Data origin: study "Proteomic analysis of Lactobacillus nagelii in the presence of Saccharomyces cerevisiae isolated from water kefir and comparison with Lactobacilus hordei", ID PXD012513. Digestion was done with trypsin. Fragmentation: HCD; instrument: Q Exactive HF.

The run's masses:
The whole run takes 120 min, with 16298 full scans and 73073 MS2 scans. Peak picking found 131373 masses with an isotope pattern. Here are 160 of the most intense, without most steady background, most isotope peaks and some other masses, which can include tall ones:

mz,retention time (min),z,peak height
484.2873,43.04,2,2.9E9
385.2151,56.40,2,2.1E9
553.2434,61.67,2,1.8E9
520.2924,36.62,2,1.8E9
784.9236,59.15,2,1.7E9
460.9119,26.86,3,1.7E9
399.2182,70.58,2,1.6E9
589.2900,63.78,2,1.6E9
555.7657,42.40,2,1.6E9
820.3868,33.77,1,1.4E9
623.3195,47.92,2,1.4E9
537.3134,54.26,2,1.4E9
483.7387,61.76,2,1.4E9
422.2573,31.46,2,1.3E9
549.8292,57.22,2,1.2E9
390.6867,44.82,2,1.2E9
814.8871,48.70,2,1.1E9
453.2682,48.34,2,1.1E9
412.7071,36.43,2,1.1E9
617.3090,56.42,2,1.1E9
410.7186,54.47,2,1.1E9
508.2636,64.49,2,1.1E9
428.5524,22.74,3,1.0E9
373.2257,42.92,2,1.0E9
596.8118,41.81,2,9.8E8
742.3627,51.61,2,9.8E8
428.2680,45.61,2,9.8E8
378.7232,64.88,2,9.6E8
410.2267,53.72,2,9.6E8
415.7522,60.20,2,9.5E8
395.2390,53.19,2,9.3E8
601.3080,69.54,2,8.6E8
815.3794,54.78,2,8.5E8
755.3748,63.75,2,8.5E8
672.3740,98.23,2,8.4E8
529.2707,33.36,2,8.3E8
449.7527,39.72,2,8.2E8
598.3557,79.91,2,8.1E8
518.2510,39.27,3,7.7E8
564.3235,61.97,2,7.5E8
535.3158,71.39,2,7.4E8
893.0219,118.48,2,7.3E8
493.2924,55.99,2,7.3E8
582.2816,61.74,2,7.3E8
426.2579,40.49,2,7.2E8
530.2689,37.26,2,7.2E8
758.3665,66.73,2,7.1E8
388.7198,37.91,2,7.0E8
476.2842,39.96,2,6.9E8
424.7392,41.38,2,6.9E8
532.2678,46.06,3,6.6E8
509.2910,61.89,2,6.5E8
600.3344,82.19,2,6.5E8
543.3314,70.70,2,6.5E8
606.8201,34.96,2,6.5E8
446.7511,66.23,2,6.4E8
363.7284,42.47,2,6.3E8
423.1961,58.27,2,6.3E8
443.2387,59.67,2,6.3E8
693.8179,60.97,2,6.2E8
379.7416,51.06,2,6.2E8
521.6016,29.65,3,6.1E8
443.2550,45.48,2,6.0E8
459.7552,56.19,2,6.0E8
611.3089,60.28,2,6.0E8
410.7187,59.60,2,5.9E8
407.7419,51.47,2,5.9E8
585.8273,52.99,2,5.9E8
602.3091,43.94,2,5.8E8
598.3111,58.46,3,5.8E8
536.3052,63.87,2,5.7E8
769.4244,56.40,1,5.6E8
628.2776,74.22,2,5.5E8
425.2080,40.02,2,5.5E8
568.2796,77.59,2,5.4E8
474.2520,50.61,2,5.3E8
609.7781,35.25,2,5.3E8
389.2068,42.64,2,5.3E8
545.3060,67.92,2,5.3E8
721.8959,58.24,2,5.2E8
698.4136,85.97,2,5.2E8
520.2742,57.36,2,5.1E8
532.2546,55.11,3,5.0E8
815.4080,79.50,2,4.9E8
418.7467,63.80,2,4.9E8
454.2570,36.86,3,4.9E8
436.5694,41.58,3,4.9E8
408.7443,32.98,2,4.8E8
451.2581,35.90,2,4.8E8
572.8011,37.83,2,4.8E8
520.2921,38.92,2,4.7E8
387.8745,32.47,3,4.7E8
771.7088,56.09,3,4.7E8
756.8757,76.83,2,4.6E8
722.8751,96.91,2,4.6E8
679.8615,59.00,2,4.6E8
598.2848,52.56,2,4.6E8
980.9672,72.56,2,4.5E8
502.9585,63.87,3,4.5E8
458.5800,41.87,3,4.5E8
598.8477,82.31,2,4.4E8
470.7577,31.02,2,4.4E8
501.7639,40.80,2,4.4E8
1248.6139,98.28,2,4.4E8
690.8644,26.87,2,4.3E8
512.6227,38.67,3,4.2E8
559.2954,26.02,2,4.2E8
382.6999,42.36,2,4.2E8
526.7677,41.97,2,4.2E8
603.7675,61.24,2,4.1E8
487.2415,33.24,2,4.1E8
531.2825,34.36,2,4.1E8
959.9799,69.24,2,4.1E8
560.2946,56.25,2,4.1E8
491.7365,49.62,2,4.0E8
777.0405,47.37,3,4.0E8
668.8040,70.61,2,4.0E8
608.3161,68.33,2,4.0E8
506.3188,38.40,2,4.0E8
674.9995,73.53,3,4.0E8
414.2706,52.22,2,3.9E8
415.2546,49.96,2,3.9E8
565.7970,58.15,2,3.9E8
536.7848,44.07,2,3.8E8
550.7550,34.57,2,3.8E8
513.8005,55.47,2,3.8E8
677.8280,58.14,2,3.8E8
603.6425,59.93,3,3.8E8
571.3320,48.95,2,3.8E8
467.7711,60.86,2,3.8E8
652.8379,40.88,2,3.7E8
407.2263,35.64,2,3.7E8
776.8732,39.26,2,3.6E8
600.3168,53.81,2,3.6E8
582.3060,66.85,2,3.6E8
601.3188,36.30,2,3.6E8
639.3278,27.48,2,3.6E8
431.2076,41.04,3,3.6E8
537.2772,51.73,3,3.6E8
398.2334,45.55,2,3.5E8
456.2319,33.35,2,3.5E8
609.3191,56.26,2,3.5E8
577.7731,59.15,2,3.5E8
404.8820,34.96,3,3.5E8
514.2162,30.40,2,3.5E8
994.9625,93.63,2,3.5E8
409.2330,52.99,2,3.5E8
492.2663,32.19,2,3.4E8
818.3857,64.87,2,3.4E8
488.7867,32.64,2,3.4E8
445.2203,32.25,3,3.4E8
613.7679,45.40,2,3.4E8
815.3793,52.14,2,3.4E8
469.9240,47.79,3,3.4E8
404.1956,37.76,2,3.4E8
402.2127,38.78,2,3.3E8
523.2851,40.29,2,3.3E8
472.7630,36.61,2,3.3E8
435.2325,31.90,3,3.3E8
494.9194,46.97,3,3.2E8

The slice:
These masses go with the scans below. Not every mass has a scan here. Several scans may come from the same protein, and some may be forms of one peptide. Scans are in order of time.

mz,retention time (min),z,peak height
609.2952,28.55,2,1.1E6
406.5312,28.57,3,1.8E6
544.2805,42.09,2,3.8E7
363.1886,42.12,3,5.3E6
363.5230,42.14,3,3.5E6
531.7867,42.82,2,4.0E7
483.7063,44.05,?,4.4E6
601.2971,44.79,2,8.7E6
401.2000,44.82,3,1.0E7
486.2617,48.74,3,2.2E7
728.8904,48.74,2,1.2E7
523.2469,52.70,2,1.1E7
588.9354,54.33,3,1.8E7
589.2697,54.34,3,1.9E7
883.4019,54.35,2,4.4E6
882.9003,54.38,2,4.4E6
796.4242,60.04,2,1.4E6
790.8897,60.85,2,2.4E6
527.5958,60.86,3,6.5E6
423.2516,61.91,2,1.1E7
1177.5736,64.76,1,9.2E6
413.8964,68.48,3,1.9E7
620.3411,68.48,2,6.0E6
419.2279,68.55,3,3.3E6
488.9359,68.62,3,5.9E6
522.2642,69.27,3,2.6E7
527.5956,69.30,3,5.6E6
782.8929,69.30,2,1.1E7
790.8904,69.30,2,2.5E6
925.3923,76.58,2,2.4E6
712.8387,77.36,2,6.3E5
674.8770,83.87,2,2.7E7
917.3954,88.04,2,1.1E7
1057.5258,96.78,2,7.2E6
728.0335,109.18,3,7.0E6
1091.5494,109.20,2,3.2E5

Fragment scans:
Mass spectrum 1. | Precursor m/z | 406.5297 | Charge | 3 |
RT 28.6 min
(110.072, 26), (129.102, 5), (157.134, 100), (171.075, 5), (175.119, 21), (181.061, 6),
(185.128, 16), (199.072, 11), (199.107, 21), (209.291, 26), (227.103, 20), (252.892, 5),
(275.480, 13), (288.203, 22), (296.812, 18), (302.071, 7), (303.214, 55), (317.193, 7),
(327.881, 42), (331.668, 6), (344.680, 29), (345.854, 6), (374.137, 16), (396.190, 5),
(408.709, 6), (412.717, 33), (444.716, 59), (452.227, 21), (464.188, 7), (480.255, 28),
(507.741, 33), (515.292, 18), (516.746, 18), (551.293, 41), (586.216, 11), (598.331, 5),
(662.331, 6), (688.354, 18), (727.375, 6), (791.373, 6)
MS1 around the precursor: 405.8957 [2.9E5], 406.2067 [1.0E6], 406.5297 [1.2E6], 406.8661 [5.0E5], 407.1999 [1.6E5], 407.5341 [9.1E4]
Top candidate: ESIPEM[Oxidation]PDKR
Chance of being right: 90%
Fragment ions: 175.119 [y1] | 303.214 [y2] | 515.292 [y4] | 662.331 [y5] | 331.668 [y5++] | 791.373 [y6] | 396.190 [y6++] | 444.716 [y7++] | 296.812 [y7+++] | 598.331 [y5-CH4SO] | 727.375 [y6-CH4SO] | 412.717 [y7-CH4SO++] | 199.072 [b2-H2O] | 374.137 [int(PEM[Oxidation])] | 586.216 [int(PEM[Oxidation]PD)]
Apparently also in the isolation window: AIESGAHAYAAR (3+), giving 185.128 [b2] | 317.193 [y3] | 480.255 [y4] | 551.293 [y5] | 688.354 [y6]

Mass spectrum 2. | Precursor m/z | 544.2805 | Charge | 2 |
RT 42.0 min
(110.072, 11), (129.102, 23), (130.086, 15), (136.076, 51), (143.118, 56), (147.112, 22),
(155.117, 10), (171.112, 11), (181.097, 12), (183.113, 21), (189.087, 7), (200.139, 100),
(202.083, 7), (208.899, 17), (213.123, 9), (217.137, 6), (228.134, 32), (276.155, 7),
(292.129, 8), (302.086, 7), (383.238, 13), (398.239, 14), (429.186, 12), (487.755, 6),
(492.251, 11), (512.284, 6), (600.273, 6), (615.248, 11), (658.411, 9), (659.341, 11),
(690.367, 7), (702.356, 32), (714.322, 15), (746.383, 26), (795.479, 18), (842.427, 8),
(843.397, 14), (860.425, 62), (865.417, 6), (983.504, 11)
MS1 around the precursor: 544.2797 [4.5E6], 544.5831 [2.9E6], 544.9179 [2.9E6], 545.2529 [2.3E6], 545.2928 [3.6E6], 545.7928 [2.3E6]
Top candidate: NLNSFEHVK
Chance of being right: 99%
Fragment ions: 147.112 [y1] | 383.238 [y3] | 512.284 [y4] | 746.383 [y6] | 860.425 [y7] | 228.134 [b2] | 129.102 [y1-H2O] | 130.086 [y1-NH3] | 843.397 [y7-NH3] | 200.139 [a2] | 202.083 [int(NS)] | 110.072 [imm H]

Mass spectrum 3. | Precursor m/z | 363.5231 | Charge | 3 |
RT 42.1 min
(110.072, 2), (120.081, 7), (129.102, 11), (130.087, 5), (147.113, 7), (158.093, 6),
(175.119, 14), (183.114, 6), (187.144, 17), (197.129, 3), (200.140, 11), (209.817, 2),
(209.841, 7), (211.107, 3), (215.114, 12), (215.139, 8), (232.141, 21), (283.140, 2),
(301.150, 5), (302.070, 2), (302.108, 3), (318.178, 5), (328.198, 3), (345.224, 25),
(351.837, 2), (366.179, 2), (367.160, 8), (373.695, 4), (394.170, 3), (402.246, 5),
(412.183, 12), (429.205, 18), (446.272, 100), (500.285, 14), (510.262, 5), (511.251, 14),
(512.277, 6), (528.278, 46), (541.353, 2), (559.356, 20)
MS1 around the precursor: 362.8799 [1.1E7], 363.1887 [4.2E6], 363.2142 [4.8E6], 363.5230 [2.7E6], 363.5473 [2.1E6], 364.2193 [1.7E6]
Top candidate: NLNSFEHVK as its M+1 isotope
Chance of being right: 95%
Fragment ions: 147.113 [y1] | 512.277 [y4] | 373.695 [y6++] | 429.205 [b4] | 129.102 [y1-H2O] | 130.087 [y1-NH3] | 211.107 [b2-NH3] | 412.183 [b4-NH3] | 200.140 [a2] | 110.072 [imm H] | 120.081 [imm F]

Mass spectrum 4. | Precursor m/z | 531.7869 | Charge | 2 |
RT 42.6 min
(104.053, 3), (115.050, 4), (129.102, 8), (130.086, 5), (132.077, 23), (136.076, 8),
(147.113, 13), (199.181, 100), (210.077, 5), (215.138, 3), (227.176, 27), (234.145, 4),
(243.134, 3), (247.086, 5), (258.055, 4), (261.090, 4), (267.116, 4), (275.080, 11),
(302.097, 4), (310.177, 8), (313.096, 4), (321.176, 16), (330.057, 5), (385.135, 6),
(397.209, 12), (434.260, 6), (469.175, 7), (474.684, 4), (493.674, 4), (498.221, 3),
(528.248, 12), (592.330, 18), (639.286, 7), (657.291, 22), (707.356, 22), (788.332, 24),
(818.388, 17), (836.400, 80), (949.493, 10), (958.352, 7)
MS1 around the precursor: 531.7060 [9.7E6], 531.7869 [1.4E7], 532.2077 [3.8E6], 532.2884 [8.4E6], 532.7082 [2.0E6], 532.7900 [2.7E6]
Top candidate: LIEDGTISSK
Chance of being right: 99%
Fragment ions: 147.113 [y1] | 234.145 [y2] | 321.176 [y3] | 434.260 [y4] | 592.330 [y6] | 707.356 [y7] | 836.400 [y8] | 227.176 [b2] | 129.102 [y1-H2O] | 130.086 [y1-NH3] | 818.388 [y8-H2O] | 199.181 [a2] | 215.138 [int(TI)] | 243.134 [int(IE)] | 302.097 [int(EDG)]
Apparently also in the isolation window: NC[Carbamidomethyl]MEMSYK (2+), giving 275.080 [b2] | 310.177 [y2] | 397.209 [y3] | 528.248 [y4] | 657.291 [y5] | 788.332 [y6]

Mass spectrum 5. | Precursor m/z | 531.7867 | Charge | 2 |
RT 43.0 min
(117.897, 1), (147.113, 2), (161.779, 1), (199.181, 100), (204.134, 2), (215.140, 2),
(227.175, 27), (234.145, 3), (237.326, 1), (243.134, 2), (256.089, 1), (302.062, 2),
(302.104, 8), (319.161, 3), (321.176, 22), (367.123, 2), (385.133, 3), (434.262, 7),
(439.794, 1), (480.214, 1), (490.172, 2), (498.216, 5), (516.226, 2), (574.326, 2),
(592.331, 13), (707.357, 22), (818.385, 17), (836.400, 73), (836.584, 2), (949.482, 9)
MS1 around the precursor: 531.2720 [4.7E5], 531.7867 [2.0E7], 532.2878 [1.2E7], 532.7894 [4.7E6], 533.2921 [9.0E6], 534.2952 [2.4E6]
The same precursor as scan 4 and at about the same time. Recurring here: scan 4's b2, y1, y2, y3, y4, y6, y7 and y8.
Top candidate: LIEDGTISSK
Chance of being right: 99%
Fragment ions: 147.113 [y1] | 234.145 [y2] | 321.176 [y3] | 434.262 [y4] | 592.331 [y6] | 707.357 [y7] | 836.400 [y8] | 949.482 [y9] | 227.175 [b2] | 818.385 [y8-H2O] | 199.181 [a2] | 215.140 [int(TI)] | 243.134 [int(IE)]

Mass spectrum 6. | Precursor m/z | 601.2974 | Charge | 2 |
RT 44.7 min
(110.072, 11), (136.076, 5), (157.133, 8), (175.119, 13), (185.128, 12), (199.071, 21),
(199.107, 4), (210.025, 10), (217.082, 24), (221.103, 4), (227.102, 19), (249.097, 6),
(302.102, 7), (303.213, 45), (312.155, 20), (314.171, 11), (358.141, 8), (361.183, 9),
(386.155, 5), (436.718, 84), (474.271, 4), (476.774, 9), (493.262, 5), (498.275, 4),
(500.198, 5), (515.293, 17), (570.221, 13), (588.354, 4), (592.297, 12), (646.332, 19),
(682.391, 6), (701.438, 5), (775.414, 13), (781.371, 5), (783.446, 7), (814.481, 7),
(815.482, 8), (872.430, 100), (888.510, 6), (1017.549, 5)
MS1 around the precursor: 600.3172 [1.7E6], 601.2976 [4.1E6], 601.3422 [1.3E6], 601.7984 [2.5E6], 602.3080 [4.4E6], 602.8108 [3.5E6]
Relative to scan 1, the neutral mass is about 15.99 Da lighter. Recurring here: scan 1's y1, y2 and y4. Moved by the same mass, divided by the ion's charge: scan 1's y5 to 646.332, y7++ to 436.718.
Top candidate: ESIPEMPDKR
Chance of being right: 99%
Fragment ions: 175.119 [y1] | 303.213 [y2] | 515.293 [y4] | 646.332 [y5] | 872.430 [y7] | 436.718 [y7++] | 493.262 [y8++] | 217.082 [b2] | 199.071 [b2-H2O] | 312.155 [b3-H2O] | 592.297 [precursor-H2O++] | 199.107 [int(PE-CO)] | 227.102 [int(PE)] | 358.141 [int(PEM)] | 570.221 [int(PEMPD)]

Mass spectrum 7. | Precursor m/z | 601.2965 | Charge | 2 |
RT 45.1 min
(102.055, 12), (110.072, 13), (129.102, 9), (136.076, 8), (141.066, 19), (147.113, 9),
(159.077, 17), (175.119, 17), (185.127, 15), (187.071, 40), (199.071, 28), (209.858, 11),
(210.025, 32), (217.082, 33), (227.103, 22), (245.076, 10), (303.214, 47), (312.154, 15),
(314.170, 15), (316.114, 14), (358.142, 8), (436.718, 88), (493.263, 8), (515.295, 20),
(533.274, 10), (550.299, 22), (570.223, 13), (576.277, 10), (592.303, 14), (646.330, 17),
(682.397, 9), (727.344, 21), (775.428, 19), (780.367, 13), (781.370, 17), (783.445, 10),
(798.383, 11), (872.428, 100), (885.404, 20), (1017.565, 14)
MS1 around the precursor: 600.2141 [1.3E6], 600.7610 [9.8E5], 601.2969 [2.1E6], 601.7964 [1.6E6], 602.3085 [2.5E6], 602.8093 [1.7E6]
Same precursor as scan 6 and at about the same time. Recurring here: scan 6's b2, y1, y2, y4, y5, y7, y7++ and y8++.
Top candidate: ESIPEMPDKR
Chance of being right: 99%
Fragment ions: 175.119 [y1] | 303.214 [y2] | 515.295 [y4] | 646.330 [y5] | 872.428 [y7] | 436.718 [y7++] | 493.263 [y8++] | 217.082 [b2] | 199.071 [b2-H2O] | 312.154 [b3-H2O] | 102.055 [a1] | 227.103 [int(PE)] | 358.142 [int(PEM)] | 570.223 [int(PEMPD)]

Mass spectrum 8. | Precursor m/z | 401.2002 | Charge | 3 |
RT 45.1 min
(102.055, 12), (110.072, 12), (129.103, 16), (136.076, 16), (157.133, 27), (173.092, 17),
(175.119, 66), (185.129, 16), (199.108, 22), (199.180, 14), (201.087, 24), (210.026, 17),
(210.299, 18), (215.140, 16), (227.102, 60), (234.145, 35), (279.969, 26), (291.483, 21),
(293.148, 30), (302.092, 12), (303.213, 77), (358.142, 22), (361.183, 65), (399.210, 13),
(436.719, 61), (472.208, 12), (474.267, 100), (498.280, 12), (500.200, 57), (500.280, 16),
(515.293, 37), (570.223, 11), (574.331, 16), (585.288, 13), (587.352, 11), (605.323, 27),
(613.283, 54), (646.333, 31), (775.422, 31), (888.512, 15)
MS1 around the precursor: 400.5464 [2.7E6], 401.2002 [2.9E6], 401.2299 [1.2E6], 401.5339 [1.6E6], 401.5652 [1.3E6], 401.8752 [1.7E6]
The same neutral mass as scan 7, in a different charge state and at about the same time. Shared peaks include scan 7's y1, y2, y4, y5 and y7++.
Top candidate: ESIPEMPDKR
Chance of being right: 99%
Fragment ions: 175.119 [y1] | 303.213 [y2] | 515.293 [y4] | 646.333 [y5] | 436.719 [y7++] | 291.483 [y7+++] | 102.055 [a1] | 358.142 [int(PEM)] | 570.223 [int(PEMPD)]

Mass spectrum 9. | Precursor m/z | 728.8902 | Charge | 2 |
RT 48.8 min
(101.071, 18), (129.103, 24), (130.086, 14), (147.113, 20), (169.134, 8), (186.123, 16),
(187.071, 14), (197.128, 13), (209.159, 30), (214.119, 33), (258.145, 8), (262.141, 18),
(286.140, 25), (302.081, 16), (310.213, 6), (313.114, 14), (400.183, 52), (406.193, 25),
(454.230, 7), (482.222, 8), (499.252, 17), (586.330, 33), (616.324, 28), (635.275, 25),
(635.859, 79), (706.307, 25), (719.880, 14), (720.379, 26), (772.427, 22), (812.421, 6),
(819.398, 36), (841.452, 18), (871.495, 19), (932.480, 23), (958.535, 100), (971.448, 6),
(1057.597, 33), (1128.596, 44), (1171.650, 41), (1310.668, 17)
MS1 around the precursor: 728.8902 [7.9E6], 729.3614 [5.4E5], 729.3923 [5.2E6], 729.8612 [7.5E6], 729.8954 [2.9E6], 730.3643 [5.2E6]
Top candidate: ADVNVSVRPIGSDK
Chance of being right: 99%
Fragment ions: 147.113 [y1] | 262.141 [y2] | 406.193 [y4] | 616.324 [y6] | 772.427 [y7] | 871.495 [y8] | 958.535 [y9] | 1057.597 [y10] | 1171.650 [y11] | 586.330 [y11++] | 635.859 [y12++] | 187.071 [b2] | 286.140 [b3] | 400.183 [b4] | 499.252 [b5] | 841.452 [b8] | 1310.668 [b13] | 129.103 [y1-H2O] | 130.086 [y1-NH3] | 482.222 [b5-NH3] | 258.145 [a3] | 719.880 [precursor-H2O++] | 720.379 [precursor-NH3++] | 186.123 [int(VN-CO)] | 214.119 [int(VN)]

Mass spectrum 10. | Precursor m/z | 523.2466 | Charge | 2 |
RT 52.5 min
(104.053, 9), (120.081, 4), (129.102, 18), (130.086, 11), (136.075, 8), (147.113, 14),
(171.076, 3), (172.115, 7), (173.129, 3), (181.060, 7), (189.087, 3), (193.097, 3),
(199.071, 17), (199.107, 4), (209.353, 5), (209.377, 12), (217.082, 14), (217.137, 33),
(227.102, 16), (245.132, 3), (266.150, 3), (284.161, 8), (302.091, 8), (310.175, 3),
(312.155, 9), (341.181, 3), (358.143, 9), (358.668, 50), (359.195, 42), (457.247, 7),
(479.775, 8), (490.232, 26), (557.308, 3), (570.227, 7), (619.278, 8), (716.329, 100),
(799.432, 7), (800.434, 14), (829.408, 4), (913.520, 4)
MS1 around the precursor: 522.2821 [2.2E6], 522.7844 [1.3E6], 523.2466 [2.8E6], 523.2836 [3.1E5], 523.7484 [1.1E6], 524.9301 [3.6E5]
Against scan 7, this peptide measures about 156.10 Da lighter. Recurring here: that scan's b2. Moved by the same mass, divided by the ion's charge: that scan's y2 to 147.113 (y1 here), y4 to 359.195 (y3 here), y5 to 490.232 (y4 here), y7 to 716.329 (y6 here), y7++ to 358.668 (y6++ here).
Top candidate: ESIPEMPDK
Chance of being right: 99%
Fragment ions: 147.113 [y1] | 359.195 [y3] | 490.232 [y4] | 619.278 [y5] | 716.329 [y6] | 358.668 [y6++] | 829.408 [y7] | 217.082 [b2] | 129.102 [y1-H2O] | 130.086 [y1-NH3] | 341.181 [y3-H2O] | 199.071 [b2-H2O] | 312.155 [b3-H2O] | 189.087 [a2] | 199.107 [int(PE-CO)] | 227.102 [int(PE)] | 358.143 [int(PEM)] | 570.227 [int(PEMPD)] | 104.053 [imm M]

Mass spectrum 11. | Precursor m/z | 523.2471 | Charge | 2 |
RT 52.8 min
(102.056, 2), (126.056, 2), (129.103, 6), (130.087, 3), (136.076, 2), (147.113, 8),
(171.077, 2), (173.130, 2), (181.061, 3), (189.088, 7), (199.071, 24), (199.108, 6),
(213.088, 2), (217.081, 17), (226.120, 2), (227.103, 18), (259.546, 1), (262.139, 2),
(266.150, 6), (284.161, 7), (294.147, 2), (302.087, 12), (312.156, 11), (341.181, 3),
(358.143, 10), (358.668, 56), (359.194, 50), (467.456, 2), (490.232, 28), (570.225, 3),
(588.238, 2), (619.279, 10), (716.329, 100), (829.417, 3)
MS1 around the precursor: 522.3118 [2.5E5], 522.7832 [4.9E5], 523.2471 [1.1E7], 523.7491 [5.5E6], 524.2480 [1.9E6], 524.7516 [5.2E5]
Same precursor as scan 10 and at about the same time. The peaks in common include scan 10's b2, y1, y3, y4, y5, y6, y6++ and y7.
Top candidate: ESIPEMPDK
Chance of being right: 99%
Fragment ions: 147.113 [y1] | 262.139 [y2] | 359.194 [y3] | 490.232 [y4] | 619.279 [y5] | 716.329 [y6] | 358.668 [y6++] | 829.417 [y7] | 217.081 [b2] | 129.103 [y1-H2O] | 130.087 [y1-NH3] | 341.181 [y3-H2O] | 199.071 [b2-H2O] | 312.156 [b3-H2O] | 102.056 [a1] | 189.088 [a2] | 199.108 [int(PE-CO)] | 213.088 [int(PD)] | 227.103 [int(PE)] | 358.143 [int(PEM)] | 570.225 [int(PEMPD)]

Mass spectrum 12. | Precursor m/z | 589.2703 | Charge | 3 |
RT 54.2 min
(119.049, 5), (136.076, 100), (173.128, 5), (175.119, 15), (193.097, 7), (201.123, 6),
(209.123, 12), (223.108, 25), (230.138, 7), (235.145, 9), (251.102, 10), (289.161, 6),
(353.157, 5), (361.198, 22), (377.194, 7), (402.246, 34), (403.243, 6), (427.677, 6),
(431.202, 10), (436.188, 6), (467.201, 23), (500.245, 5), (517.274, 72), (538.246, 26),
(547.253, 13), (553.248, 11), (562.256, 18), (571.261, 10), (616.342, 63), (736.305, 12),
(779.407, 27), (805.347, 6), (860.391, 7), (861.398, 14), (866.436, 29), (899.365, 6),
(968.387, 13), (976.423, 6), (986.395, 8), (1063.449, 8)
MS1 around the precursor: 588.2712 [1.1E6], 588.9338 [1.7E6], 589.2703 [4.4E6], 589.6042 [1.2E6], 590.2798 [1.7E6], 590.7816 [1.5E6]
Top candidate: NTHNPDGYSYVDLNR as its M+1 isotope
Chance of being right: 99%
Fragment ions: 175.119 [y1] | 289.161 [y2] | 402.246 [y3] | 517.274 [y4] | 616.342 [y5] | 779.407 [y6] | 866.436 [y7] | 353.157 [b3] | 467.201 [b4] | 736.305 [b7] | 899.365 [b8] | 986.395 [b9] | 500.245 [y4-NH3] | 968.387 [b9-H2O] | 223.108 [int(YS-CO)] | 251.102 [int(YS)] | 136.076 [imm Y]

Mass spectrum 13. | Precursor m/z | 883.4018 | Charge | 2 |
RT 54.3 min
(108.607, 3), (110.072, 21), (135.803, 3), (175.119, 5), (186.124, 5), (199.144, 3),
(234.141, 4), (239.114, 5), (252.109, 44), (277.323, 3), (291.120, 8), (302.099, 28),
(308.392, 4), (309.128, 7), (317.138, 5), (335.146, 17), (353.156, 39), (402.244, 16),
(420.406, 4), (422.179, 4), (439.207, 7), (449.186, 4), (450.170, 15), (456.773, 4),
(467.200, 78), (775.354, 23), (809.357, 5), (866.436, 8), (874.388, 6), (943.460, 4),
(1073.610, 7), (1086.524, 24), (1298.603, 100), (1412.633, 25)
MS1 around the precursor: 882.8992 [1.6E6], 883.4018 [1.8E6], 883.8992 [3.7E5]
Top candidate: NTHNPDGYSYVDLNR as its M+1 isotope
Chance of being right: 99%
Fragment ions: 175.119 [y1] | 402.244 [y3] | 866.436 [y7] | 1086.524 [y9] | 1298.603 [y11] | 1412.633 [y12] | 775.354 [y13++] | 353.156 [b3] | 467.200 [b4] | 335.146 [b3-H2O] | 449.186 [b4-H2O] | 450.170 [b4-NH3] | 439.207 [a4] | 874.388 [precursor-NH3++] | 239.114 [int(TH)] | 252.109 [int(HN)] | 110.072 [imm H]

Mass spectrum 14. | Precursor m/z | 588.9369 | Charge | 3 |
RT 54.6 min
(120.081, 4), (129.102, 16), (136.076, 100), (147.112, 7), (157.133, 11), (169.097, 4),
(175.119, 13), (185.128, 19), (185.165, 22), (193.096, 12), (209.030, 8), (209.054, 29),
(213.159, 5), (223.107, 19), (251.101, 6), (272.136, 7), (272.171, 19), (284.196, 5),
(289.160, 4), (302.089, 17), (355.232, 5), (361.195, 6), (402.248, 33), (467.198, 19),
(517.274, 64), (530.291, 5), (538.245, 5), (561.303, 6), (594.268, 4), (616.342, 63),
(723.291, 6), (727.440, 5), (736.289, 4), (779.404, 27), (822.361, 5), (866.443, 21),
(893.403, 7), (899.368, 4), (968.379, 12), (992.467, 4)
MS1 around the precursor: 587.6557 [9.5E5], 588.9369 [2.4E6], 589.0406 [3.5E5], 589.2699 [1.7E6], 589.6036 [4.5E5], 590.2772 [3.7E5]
Top candidate: NTHNPDGYSYVDLNR
Chance of being right: 99%
Fragment ions: 175.119 [y1] | 289.160 [y2] | 402.248 [y3] | 517.274 [y4] | 616.342 [y5] | 779.404 [y6] | 866.443 [y7] | 467.198 [b4] | 736.289 [b7] | 899.368 [b8] | 272.136 [y2-NH3] | 968.379 [b9-H2O] | 223.107 [int(YS-CO)] | 251.101 [int(YS)] | 136.076 [imm Y]
Apparently also in the isolation window: ALVAVEGDM[Oxidation]QK (2+), giving 147.112 [y1] | 185.128 [b2] | 284.196 [b3] | 355.232 [b4] | 822.361 [y7] | 893.403 [y8] | 992.467 [y9]

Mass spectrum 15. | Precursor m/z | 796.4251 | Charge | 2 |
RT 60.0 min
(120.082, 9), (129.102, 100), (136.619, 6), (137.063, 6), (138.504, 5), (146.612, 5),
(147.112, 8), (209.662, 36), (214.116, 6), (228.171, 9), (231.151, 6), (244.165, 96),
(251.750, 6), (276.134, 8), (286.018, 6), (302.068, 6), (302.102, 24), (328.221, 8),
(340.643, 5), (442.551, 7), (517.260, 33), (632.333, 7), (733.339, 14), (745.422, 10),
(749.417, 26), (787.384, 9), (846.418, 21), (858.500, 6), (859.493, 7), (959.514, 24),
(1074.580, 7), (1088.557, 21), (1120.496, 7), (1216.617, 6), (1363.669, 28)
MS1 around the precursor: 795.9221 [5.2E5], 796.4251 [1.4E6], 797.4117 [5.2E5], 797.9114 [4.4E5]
Top candidate: KVFQEIITN[Deamidated]GSEPK as its M+1 isotope
Chance of being right: 90%
Fragment ions: 147.112 [y1] | 244.165 [y2] | 517.260 [y5] | 733.339 [y7] | 846.418 [y8] | 959.514 [y9] | 1088.557 [y10] | 1216.617 [y11] | 1363.669 [y12] | 228.171 [b2] | 632.333 [b5] | 745.422 [b6] | 858.500 [b7] | 1074.580 [b9] | 129.102 [y1-H2O] | 276.134 [int(FQ)] | 328.221 [int(IIT)] | 120.082 [imm F]

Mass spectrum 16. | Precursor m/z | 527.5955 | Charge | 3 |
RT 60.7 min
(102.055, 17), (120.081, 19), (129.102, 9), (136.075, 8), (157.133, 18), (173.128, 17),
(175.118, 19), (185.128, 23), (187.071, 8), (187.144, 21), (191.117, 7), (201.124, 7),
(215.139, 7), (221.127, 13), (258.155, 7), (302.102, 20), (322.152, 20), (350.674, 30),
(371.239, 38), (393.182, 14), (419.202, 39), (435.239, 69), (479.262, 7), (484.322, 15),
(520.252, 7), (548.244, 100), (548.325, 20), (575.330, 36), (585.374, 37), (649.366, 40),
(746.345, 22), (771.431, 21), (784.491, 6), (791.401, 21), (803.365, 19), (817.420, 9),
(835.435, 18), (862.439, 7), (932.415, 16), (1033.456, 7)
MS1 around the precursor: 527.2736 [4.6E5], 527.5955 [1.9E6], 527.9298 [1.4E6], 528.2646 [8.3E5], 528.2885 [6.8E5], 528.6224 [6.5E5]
Top candidate: RFDEPTGETILM[Oxidation]R
Chance of being right: 99%
Fragment ions: 175.118 [y1] | 322.152 [y2] | 435.239 [y3] | 548.325 [y4] | 649.366 [y5] | 835.435 [y7] | 419.202 [b3] | 548.244 [b4] | 746.345 [b6] | 803.365 [b7] | 932.415 [b8] | 1033.456 [b9] | 258.155 [y2-CH4SO] | 371.239 [y3-CH4SO] | 484.322 [y4-CH4SO] | 585.374 [y5-CH4SO] | 771.431 [y7-CH4SO] | 817.420 [y7-H2O] | 393.182 [b7-H2O++] | 520.252 [a4] | 187.071 [int(GE)] | 187.144 [int(TI-CO)] | 215.139 [int(TI)] | 102.055 [imm E] | 120.081 [imm F]

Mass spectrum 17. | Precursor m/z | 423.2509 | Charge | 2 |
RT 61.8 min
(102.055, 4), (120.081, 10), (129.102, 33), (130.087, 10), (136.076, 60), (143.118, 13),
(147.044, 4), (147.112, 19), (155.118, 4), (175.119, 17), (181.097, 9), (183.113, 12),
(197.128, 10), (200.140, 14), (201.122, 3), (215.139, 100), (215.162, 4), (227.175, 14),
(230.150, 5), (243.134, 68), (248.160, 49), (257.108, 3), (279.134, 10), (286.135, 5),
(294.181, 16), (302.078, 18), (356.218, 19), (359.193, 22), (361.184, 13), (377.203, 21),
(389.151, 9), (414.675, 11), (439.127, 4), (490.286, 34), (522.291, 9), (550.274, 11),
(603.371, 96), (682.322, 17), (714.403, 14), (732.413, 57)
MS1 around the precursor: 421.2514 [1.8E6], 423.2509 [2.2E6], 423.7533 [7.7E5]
Top candidate: LELLETK
Chance of being right: 99%
Fragment ions: 147.112 [y1] | 248.160 [y2] | 377.203 [y3] | 490.286 [y4] | 603.371 [y5] | 732.413 [y6] | 243.134 [b2] | 356.218 [b3] | 129.102 [y1-H2O] | 130.087 [y1-NH3] | 230.150 [y2-H2O] | 359.193 [y3-H2O] | 714.403 [y6-H2O] | 215.139 [a2] | 227.175 [int(LL)] | 102.055 [imm E]

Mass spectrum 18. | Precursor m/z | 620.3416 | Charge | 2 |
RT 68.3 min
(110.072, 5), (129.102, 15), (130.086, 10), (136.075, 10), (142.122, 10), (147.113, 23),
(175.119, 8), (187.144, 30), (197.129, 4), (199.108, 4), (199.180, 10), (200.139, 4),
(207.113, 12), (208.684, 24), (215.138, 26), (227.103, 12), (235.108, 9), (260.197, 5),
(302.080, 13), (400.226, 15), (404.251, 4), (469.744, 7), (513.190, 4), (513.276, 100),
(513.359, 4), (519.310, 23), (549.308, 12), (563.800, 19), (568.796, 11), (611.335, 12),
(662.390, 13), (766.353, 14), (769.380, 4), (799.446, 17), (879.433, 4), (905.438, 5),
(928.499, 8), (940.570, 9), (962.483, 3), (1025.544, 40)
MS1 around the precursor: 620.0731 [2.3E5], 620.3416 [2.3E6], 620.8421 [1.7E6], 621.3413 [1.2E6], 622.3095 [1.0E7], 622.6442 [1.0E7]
Top candidate: LTPEHLASMIK
Chance of being right: 99%
Fragment ions: 147.113 [y1] | 260.197 [y2] | 549.308 [y5] | 662.390 [y6] | 799.446 [y7] | 400.226 [y7++] | 928.499 [y8] | 1025.544 [y9] | 513.276 [y9++] | 563.800 [y10++] | 215.138 [b2] | 129.102 [y1-H2O] | 130.086 [y1-NH3] | 197.129 [b2-H2O] | 962.483 [b9-H2O] | 187.144 [a2] | 611.335 [precursor-H2O++] | 199.108 [int(TP)] | 227.103 [int(PE)] | 110.072 [imm H]

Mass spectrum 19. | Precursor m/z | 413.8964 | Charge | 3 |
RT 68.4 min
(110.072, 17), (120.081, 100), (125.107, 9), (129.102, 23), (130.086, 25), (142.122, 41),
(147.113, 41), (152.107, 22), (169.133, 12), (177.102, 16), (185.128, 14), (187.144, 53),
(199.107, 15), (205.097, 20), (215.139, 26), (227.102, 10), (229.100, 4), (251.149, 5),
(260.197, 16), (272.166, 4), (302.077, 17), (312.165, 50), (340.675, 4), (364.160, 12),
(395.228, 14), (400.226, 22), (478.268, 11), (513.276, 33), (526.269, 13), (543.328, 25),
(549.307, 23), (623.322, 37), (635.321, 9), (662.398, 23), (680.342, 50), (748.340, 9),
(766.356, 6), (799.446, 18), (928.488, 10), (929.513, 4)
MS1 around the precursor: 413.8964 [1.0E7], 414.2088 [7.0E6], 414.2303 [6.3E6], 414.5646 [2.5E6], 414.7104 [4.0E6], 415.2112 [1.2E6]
The same neutral mass as scan 18, at another charge and at about the same time. The peaks in common include scan 18's y1, y2, y5, y6, y7, y7++, y8 and y9++.
Top candidate: LTPEHLASMIK
Chance of being right: 99%
Fragment ions: 147.113 [y1] | 260.197 [y2] | 478.268 [y4] | 549.307 [y5] | 662.398 [y6] | 799.446 [y7] | 400.226 [y7++] | 928.488 [y8] | 513.276 [y9++] | 215.139 [b2] | 129.102 [y1-H2O] | 130.086 [y1-NH3] | 187.144 [a2] | 364.160 [int(PEH)] | 110.072 [imm H]

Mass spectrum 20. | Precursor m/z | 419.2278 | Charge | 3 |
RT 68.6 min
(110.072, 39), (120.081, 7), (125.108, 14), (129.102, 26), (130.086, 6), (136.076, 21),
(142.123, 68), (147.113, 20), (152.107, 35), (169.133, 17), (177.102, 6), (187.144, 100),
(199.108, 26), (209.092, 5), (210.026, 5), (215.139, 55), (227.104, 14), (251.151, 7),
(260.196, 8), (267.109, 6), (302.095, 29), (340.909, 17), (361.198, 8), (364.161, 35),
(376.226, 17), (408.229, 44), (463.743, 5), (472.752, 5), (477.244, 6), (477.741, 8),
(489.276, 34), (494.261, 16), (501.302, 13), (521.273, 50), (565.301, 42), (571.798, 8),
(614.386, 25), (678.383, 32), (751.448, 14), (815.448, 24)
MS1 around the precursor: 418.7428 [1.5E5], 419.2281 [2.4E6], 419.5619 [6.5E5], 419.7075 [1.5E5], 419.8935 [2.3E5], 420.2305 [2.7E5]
Against scan 18, the neutral mass is about 15.99 Da heavier. Shared peaks include scan 18's b2, y1 and y2. Shifted by that mass, divided by the ion's charge: that scan's y5 to 565.301, y6 to 678.383, y7 to 815.448, y7++ to 408.229, y9++ to 521.273.
Top candidate: LTPEHLASM[Oxidation]IK
Chance of being right: 99%
Fragment ions: 147.113 [y1] | 260.196 [y2] | 494.261 [y4] | 565.301 [y5] | 678.383 [y6] | 815.448 [y7] | 408.229 [y7++] | 472.752 [y8++] | 521.273 [y9++] | 571.798 [y10++] | 215.139 [b2] | 129.102 [y1-H2O] | 130.086 [y1-NH3] | 477.244 [y4-NH3] | 501.302 [y5-CH4SO] | 614.386 [y6-CH4SO] | 751.448 [y7-CH4SO] | 376.226 [y7-CH4SO++] | 463.743 [y8-H2O++] | 489.276 [y9-CH4SO++] | 187.144 [a2] | 199.108 [int(TP)] | 209.092 [int(PE-H2O)] | 227.104 [int(PE)] | 251.151 [int(HL)] | 267.109 [int(EH)] | 364.161 [int(PEH)] | 110.072 [imm H]

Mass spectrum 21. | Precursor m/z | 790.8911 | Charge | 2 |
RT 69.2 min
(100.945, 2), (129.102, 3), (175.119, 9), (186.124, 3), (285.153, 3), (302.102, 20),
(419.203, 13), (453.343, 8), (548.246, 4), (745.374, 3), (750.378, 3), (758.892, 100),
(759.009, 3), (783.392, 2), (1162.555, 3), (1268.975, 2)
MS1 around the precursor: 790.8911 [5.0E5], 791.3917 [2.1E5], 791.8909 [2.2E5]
The same neutral mass as scan 16, at another charge, but 9 min later. The peaks in common include scan 16's b3, b4 and y1.
Top candidate: RFDEPTGETILM[Oxidation]R
Chance of being right: 90%
Fragment ions: 175.119 [y1] | 1162.555 [y10] | 419.203 [b3] | 548.246 [b4] | 758.892 [precursor-CH4SO++]

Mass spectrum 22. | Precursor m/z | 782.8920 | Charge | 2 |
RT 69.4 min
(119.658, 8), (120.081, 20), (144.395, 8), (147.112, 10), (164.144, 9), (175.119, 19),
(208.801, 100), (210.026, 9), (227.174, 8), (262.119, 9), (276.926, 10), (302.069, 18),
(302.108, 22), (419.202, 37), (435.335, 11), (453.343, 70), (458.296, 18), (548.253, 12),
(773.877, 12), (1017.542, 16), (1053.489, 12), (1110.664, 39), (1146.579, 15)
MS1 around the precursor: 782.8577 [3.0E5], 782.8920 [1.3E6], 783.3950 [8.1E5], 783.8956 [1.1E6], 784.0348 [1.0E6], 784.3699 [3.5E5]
Compared with scan 16, the neutral mass is about 16.00 Da lighter. Shared peaks include scan 16's b3, b4 and y1.
Top candidate: RFDEPTGETILMR
Chance of being right: 90%
Fragment ions: 175.119 [y1] | 1017.542 [y9] | 1146.579 [y10] | 419.202 [b3] | 548.253 [b4] | 773.877 [precursor-H2O++] | 120.081 [imm F]

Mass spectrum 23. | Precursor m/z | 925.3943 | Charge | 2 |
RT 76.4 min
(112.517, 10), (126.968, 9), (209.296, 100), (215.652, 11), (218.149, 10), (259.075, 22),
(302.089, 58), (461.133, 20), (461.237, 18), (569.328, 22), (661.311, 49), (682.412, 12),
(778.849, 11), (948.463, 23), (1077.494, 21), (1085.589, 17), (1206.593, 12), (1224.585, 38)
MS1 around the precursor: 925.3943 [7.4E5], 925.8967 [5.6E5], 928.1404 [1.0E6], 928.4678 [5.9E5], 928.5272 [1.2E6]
Top candidate: EM[Oxidation]SDFFESTVAEGADAK
Chance of being right: 90%
Fragment ions: 218.149 [y2] | 461.237 [y5] | 661.311 [y7] | 948.463 [y10] | 1077.494 [y11] | 1224.585 [y12] | 778.849 [y15-NH3++] | 259.075 [b2-H2O] | 461.133 [b4-H2O]

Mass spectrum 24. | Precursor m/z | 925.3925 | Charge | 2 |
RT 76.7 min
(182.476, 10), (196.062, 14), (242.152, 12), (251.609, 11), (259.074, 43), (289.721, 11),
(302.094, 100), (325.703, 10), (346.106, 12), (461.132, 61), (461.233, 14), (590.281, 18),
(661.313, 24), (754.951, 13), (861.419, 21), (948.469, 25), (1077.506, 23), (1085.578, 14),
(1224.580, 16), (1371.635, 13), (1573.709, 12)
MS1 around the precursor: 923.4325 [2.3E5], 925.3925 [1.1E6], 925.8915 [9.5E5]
Same precursor as scan 23 and at about the same time. Shared peaks include scan 23's y5, y7, y10, y11 and y12.
Top candidate: EM[Oxidation]SDFFESTVAEGADAK
Chance of being right: 99%
Fragment ions: 461.233 [y5] | 590.281 [y6] | 661.313 [y7] | 861.419 [y9] | 948.469 [y10] | 1077.506 [y11] | 1224.580 [y12] | 1371.635 [y13] | 1573.709 [y15] | 259.074 [b2-H2O] | 346.106 [b3-H2O] | 461.132 [b4-H2O]

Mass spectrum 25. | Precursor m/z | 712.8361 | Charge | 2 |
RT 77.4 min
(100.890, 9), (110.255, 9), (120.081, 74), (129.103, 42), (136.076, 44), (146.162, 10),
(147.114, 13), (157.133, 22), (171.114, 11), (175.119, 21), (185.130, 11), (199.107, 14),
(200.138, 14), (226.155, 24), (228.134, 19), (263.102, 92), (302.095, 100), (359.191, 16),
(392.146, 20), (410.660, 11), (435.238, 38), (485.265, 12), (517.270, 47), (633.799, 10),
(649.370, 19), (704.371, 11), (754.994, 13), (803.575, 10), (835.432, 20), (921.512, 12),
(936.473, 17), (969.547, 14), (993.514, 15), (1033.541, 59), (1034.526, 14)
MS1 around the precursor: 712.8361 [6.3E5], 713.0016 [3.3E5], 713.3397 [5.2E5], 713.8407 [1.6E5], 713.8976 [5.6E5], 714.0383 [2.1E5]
Compared with scan 16, this peptide measures about 156.11 Da lighter. The peaks in common include scan 16's y1, y3, y5 and y7. Shifted by that mass: that scan's b3 to 263.102 (b2 here), b4 to 392.146 (b3 here).
Top candidate: FDEPTGETILM[Oxidation]R
Chance of being right: 90%
Fragment ions: 175.119 [y1] | 435.238 [y3] | 649.370 [y5] | 835.432 [y7] | 936.473 [y8] | 1033.541 [y9] | 517.270 [y9++] | 263.102 [b2] | 392.146 [b3] | 171.114 [int(PT-CO)] | 199.107 [int(PT)] | 120.081 [imm F]

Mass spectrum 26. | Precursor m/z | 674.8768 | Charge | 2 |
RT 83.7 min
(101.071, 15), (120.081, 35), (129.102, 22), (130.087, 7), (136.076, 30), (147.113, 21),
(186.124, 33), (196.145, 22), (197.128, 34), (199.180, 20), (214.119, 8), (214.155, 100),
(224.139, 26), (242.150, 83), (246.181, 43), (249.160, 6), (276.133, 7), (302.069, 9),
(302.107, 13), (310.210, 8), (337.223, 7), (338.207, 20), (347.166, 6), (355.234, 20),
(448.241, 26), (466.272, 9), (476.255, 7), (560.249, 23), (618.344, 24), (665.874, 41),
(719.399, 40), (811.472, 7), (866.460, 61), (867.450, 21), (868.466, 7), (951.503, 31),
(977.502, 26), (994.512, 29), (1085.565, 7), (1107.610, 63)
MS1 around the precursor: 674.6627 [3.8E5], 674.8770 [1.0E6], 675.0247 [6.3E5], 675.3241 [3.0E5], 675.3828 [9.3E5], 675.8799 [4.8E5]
Top candidate: QIIQFTGISDVK
Chance of being right: 99%
Fragment ions: 147.113 [y1] | 246.181 [y2] | 448.241 [y4] | 618.344 [y6] | 719.399 [y7] | 866.460 [y8] | 994.512 [y9] | 1107.610 [y10] | 242.150 [b2] | 355.234 [b3] | 129.102 [y1-H2O] | 130.087 [y1-NH3] | 977.502 [y9-NH3] | 224.139 [b2-H2O] | 337.223 [b3-H2O] | 338.207 [b3-NH3] | 466.272 [b4-NH3] | 1085.565 [b10-H2O] | 101.071 [a1] | 214.155 [a2] | 665.874 [precursor-H2O++] | 276.133 [int(QF)] | 120.081 [imm F]

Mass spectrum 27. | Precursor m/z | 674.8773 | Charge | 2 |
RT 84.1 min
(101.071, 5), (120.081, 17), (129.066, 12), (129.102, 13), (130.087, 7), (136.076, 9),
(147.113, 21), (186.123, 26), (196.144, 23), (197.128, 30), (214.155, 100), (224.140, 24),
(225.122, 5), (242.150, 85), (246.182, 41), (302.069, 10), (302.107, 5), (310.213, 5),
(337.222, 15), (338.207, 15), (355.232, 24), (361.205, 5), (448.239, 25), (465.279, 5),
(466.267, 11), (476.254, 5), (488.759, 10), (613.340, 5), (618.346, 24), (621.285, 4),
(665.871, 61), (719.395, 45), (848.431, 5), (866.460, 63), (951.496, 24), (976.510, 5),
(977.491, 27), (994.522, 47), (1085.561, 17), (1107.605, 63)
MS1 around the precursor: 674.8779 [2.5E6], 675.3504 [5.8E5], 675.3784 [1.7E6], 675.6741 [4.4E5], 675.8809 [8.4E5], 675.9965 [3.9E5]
The same precursor as scan 26 and at about the same time. Shared peaks include scan 26's y1, y2, y4, y6, y7, y8, y9 and y10.
Top candidate: QIIQFTGISDVK
Chance of being right: 99%
Fragment ions: 147.113 [y1] | 246.182 [y2] | 361.205 [y3] | 448.239 [y4] | 618.346 [y6] | 719.395 [y7] | 866.460 [y8] | 994.522 [y9] | 1107.605 [y10] | 242.150 [b2] | 355.232 [b3] | 129.102 [y1-H2O] | 130.087 [y1-NH3] | 976.510 [y9-H2O] | 977.491 [y9-NH3] | 488.759 [y9-H2O++] | 224.140 [b2-H2O] | 225.122 [b2-NH3] | 337.222 [b3-H2O] | 338.207 [b3-NH3] | 465.279 [b4-H2O] | 466.267 [b4-NH3] | 613.340 [b5-NH3] | 1085.561 [b10-H2O] | 101.071 [a1] | 214.155 [a2] | 665.871 [precursor-H2O++] | 120.081 [imm F]

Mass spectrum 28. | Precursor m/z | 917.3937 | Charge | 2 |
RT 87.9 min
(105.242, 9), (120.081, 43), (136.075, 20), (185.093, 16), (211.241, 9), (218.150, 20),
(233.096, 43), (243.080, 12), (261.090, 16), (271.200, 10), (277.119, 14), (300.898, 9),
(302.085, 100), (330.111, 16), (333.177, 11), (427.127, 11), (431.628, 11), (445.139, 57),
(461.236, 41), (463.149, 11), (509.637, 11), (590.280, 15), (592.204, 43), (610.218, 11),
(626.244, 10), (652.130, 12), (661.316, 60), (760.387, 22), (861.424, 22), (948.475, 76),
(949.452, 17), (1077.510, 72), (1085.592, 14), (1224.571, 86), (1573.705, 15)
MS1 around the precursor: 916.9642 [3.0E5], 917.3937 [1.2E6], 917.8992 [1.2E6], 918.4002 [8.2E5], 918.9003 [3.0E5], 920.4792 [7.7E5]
Against scan 24, the neutral mass is about 16.00 Da lighter. The peaks in common include scan 24's y5, y6, y7, y9, y11, y12 and y15.
Top candidate: EMSDFFESTVAEGADAK
Chance of being right: 99%
Fragment ions: 218.150 [y2] | 333.177 [y3] | 461.236 [y5] | 590.280 [y6] | 661.316 [y7] | 760.387 [y8] | 861.424 [y9] | 1077.510 [y11] | 1224.571 [y12] | 1573.705 [y15] | 261.090 [b2] | 463.149 [b4] | 610.218 [b5] | 243.080 [b2-H2O] | 330.111 [b3-H2O] | 445.139 [b4-H2O] | 592.204 [b5-H2O] | 233.096 [a2] | 277.119 [int(FE)] | 120.081 [imm F]

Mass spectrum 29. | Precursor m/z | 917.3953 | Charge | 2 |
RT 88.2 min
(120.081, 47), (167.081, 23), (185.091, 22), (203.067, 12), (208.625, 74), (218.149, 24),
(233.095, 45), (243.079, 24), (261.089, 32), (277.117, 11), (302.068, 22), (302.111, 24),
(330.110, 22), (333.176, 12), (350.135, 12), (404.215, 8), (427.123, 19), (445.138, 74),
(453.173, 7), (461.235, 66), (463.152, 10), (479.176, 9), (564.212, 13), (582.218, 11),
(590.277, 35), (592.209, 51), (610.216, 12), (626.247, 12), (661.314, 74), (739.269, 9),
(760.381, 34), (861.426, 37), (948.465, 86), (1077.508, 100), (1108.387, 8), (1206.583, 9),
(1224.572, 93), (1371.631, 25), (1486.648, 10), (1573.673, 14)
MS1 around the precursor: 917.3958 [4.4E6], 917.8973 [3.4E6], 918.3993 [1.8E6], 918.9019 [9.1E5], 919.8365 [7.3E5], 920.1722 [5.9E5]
Same precursor as scan 28 and at about the same time. Recurring here: scan 28's y5, y6, y7, y8, y9, y11, y12 and y15.
Top candidate: EMSDFFESTVAEGADAK
Chance of being right: 99%
Fragment ions: 218.149 [y2] | 333.176 [y3] | 404.215 [y4] | 461.235 [y5] | 590.277 [y6] | 661.314 [y7] | 760.381 [y8] | 861.426 [y9] | 948.465 [y10] | 1077.508 [y11] | 1224.572 [y12] | 1371.631 [y13] | 1486.648 [y14] | 1573.673 [y15] | 261.089 [b2] | 463.152 [b4] | 610.216 [b5] | 1206.583 [y12-H2O] | 243.079 [b2-H2O] | 330.110 [b3-H2O] | 445.138 [b4-H2O] | 592.209 [b5-H2O] | 739.269 [b6-H2O] | 233.095 [a2] | 582.218 [a5] | 203.067 [int(SD)] | 277.117 [int(FE)] | 350.135 [int(SDF)] | 120.081 [imm F]

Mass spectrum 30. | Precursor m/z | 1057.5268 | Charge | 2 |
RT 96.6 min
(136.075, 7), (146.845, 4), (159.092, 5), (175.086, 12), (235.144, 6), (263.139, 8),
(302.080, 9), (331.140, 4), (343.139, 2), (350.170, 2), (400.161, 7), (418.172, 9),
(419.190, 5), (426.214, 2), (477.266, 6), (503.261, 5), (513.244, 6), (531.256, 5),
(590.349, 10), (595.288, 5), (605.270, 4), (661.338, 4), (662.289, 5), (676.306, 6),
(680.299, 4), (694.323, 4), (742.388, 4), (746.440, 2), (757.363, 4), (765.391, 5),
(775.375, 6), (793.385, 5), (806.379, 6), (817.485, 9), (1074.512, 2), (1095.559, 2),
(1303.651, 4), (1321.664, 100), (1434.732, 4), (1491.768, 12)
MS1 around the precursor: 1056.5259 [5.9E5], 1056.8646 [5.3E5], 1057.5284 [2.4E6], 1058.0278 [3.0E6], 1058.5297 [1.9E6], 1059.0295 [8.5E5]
Top candidate: YVSSWGIPEYDAGVLTQTK
Chance of being right: 99%
Fragment ions: 477.266 [y4] | 590.349 [y5] | 746.440 [y7] | 817.485 [y8] | 1095.559 [y10] | 1321.664 [y12] | 661.338 [y12++] | 1434.732 [y13] | 1491.768 [y14] | 263.139 [b2] | 350.170 [b3] | 680.299 [b6] | 793.385 [b7] | 1303.651 [y12-H2O] | 419.190 [b4-H2O] | 605.270 [b5-H2O] | 662.289 [b6-H2O] | 775.375 [b7-H2O] | 235.144 [a2] | 765.391 [a7] | 331.140 [int(SWG)] | 418.172 [int(SSWG)] | 136.075 [imm Y] | 159.092 [imm W]

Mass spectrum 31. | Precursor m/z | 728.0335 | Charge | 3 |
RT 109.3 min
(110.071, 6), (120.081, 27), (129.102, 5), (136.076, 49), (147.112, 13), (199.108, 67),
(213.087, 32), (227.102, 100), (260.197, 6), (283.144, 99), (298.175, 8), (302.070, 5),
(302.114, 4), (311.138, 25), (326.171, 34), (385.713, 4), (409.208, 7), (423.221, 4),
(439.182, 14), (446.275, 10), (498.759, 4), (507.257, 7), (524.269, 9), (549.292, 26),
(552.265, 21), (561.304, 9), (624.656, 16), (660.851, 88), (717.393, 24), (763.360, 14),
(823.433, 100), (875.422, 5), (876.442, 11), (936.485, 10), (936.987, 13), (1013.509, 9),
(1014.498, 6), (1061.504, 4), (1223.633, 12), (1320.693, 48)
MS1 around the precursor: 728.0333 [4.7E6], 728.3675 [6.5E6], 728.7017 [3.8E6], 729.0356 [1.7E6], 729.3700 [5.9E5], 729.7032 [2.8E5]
Top candidate: YFPEPDIPPIHISDDWIK
Chance of being right: 99%
Fragment ions: 147.112 [y1] | 260.197 [y2] | 446.275 [y3] | 561.304 [y4] | 763.360 [y6] | 876.442 [y7] | 1013.509 [y8] | 507.257 [y8++] | 1223.633 [y10] | 1320.693 [y11] | 660.851 [y11++] | 717.393 [y12++] | 823.433 [y14++] | 936.485 [y16++] | 624.656 [y16+++] | 311.138 [b2] | 129.102 [y1-H2O] | 283.144 [a2] | 199.108 [int(PE-CO)] | 213.087 [int(PD)] | 227.102 [int(PE)] | 302.114 [int(DW)] | 326.171 [int(PDI)] | 423.221 [int(PDIP)] | 439.182 [int(PEPD)] | 552.265 [int(PEPDI)] | 110.071 [imm H] | 120.081 [imm F] | 136.076 [imm Y] | 936.987 [y16++ 13C]

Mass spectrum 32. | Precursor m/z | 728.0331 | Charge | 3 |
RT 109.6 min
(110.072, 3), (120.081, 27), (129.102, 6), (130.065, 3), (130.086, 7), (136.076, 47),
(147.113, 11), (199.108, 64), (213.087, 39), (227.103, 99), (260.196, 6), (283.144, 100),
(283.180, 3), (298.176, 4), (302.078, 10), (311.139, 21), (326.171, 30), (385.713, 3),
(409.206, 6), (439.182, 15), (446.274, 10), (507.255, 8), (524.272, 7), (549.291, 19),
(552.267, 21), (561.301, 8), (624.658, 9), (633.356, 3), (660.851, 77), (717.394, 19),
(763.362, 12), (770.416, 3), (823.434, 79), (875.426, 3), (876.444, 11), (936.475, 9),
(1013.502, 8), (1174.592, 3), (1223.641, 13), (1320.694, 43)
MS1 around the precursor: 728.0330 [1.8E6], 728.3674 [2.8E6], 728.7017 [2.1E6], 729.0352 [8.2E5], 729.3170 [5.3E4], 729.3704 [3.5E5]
Same precursor as scan 31 and at about the same time. The peaks in common include that scan's y8++, y10, y11, y11++, y12++, y14++, y16++ and y16+++.
Top candidate: YFPEPDIPPIHISDDWIK
Chance of being right: 99%
Fragment ions: 147.113 [y1] | 260.196 [y2] | 446.274 [y3] | 561.301 [y4] | 763.362 [y6] | 876.444 [y7] | 1013.502 [y8] | 507.255 [y8++] | 1223.641 [y10] | 1320.694 [y11] | 660.851 [y11++] | 717.394 [y12++] | 823.434 [y14++] | 936.475 [y16++] | 624.658 [y16+++] | 311.139 [b2] | 129.102 [y1-H2O] | 130.086 [y1-NH3] | 283.144 [a2] | 199.108 [int(PE-CO)] | 213.087 [int(PD)] | 227.103 [int(PE)] | 326.171 [int(PDI)] | 439.182 [int(PEPD)] | 552.267 [int(PEPDI)] | 633.356 [int(PDIPPI)] | 110.072 [imm H] | 120.081 [imm F] | 136.076 [imm Y]

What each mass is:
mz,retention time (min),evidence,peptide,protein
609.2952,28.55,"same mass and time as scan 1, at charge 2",ESIPEM[Oxidation]PDKR,gatB
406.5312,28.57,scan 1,ESIPEM[Oxidation]PDKR,gatB
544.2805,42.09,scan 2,NLNSFEHVK,gatB
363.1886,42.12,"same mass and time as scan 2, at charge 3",NLNSFEHVK,gatB
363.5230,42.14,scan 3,NLNSFEHVK as its M+1 isotope,gatB
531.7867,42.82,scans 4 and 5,LIEDGTISSK,gatB
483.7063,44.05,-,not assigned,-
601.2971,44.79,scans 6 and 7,ESIPEMPDKR,gatB
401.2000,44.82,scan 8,ESIPEMPDKR,gatB
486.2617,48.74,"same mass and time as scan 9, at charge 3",ADVNVSVRPIGSDK,gatB
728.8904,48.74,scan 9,ADVNVSVRPIGSDK,gatB
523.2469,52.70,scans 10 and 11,ESIPEMPDK,gatB
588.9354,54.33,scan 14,NTHNPDGYSYVDLNR,gatB
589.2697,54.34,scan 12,NTHNPDGYSYVDLNR as its M+1 isotope,gatB
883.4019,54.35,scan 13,NTHNPDGYSYVDLNR as its M+1 isotope,gatB
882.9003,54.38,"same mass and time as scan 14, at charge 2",NTHNPDGYSYVDLNR,gatB
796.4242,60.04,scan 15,KVFQEIITN[Deamidated]GSEPK as its M+1 isotope,gatB
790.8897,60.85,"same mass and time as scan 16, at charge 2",RFDEPTGETILM[Oxidation]R,gatB
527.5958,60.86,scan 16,RFDEPTGETILM[Oxidation]R,gatB
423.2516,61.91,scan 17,LELLETK,gatB
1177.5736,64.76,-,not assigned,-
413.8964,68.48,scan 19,LTPEHLASMIK,gatB
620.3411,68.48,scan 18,LTPEHLASMIK,gatB
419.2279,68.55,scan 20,LTPEHLASM[Oxidation]IK,gatB
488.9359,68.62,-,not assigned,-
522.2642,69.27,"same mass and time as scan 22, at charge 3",RFDEPTGETILMR,gatB
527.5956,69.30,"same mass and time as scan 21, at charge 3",RFDEPTGETILM[Oxidation]R,gatB
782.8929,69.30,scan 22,RFDEPTGETILMR,gatB
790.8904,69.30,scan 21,RFDEPTGETILM[Oxidation]R,gatB
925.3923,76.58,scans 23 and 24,EM[Oxidation]SDFFESTVAEGADAK,gatB
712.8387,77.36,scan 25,FDEPTGETILM[Oxidation]R,gatB
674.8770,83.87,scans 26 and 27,QIIQFTGISDVK,gatB
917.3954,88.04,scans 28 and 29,EMSDFFESTVAEGADAK,gatB
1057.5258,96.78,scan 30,YVSSWGIPEYDAGVLTQTK,gatB
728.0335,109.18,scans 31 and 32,YFPEPDIPPIHISDDWIK,gatB
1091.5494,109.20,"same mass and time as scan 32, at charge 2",YFPEPDIPPIHISDDWIK,gatB

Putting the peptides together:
- Scans 1, 2, 3, 4, 5, 6, 7, 8, 9, 10, 11, 12, 13, 14, 15, 16, 17, 18, 19, 20, 21, 22, 23, 24, 25, 26, 27, 28, 29, 30, 31 and 32: 15 peptides of Aspartyl/glutamyl-tRNA(Asn/Gln) amidotransferase subunit B (gatB, A0A3Q8CX12, Liquorilactobacillus hordei). These scans cover residues 130-144, 173-184, 192-205, 214-222, 248-260, 270-287, 291-300, 304-339, 358-385 and 389-402 of its 476 residues.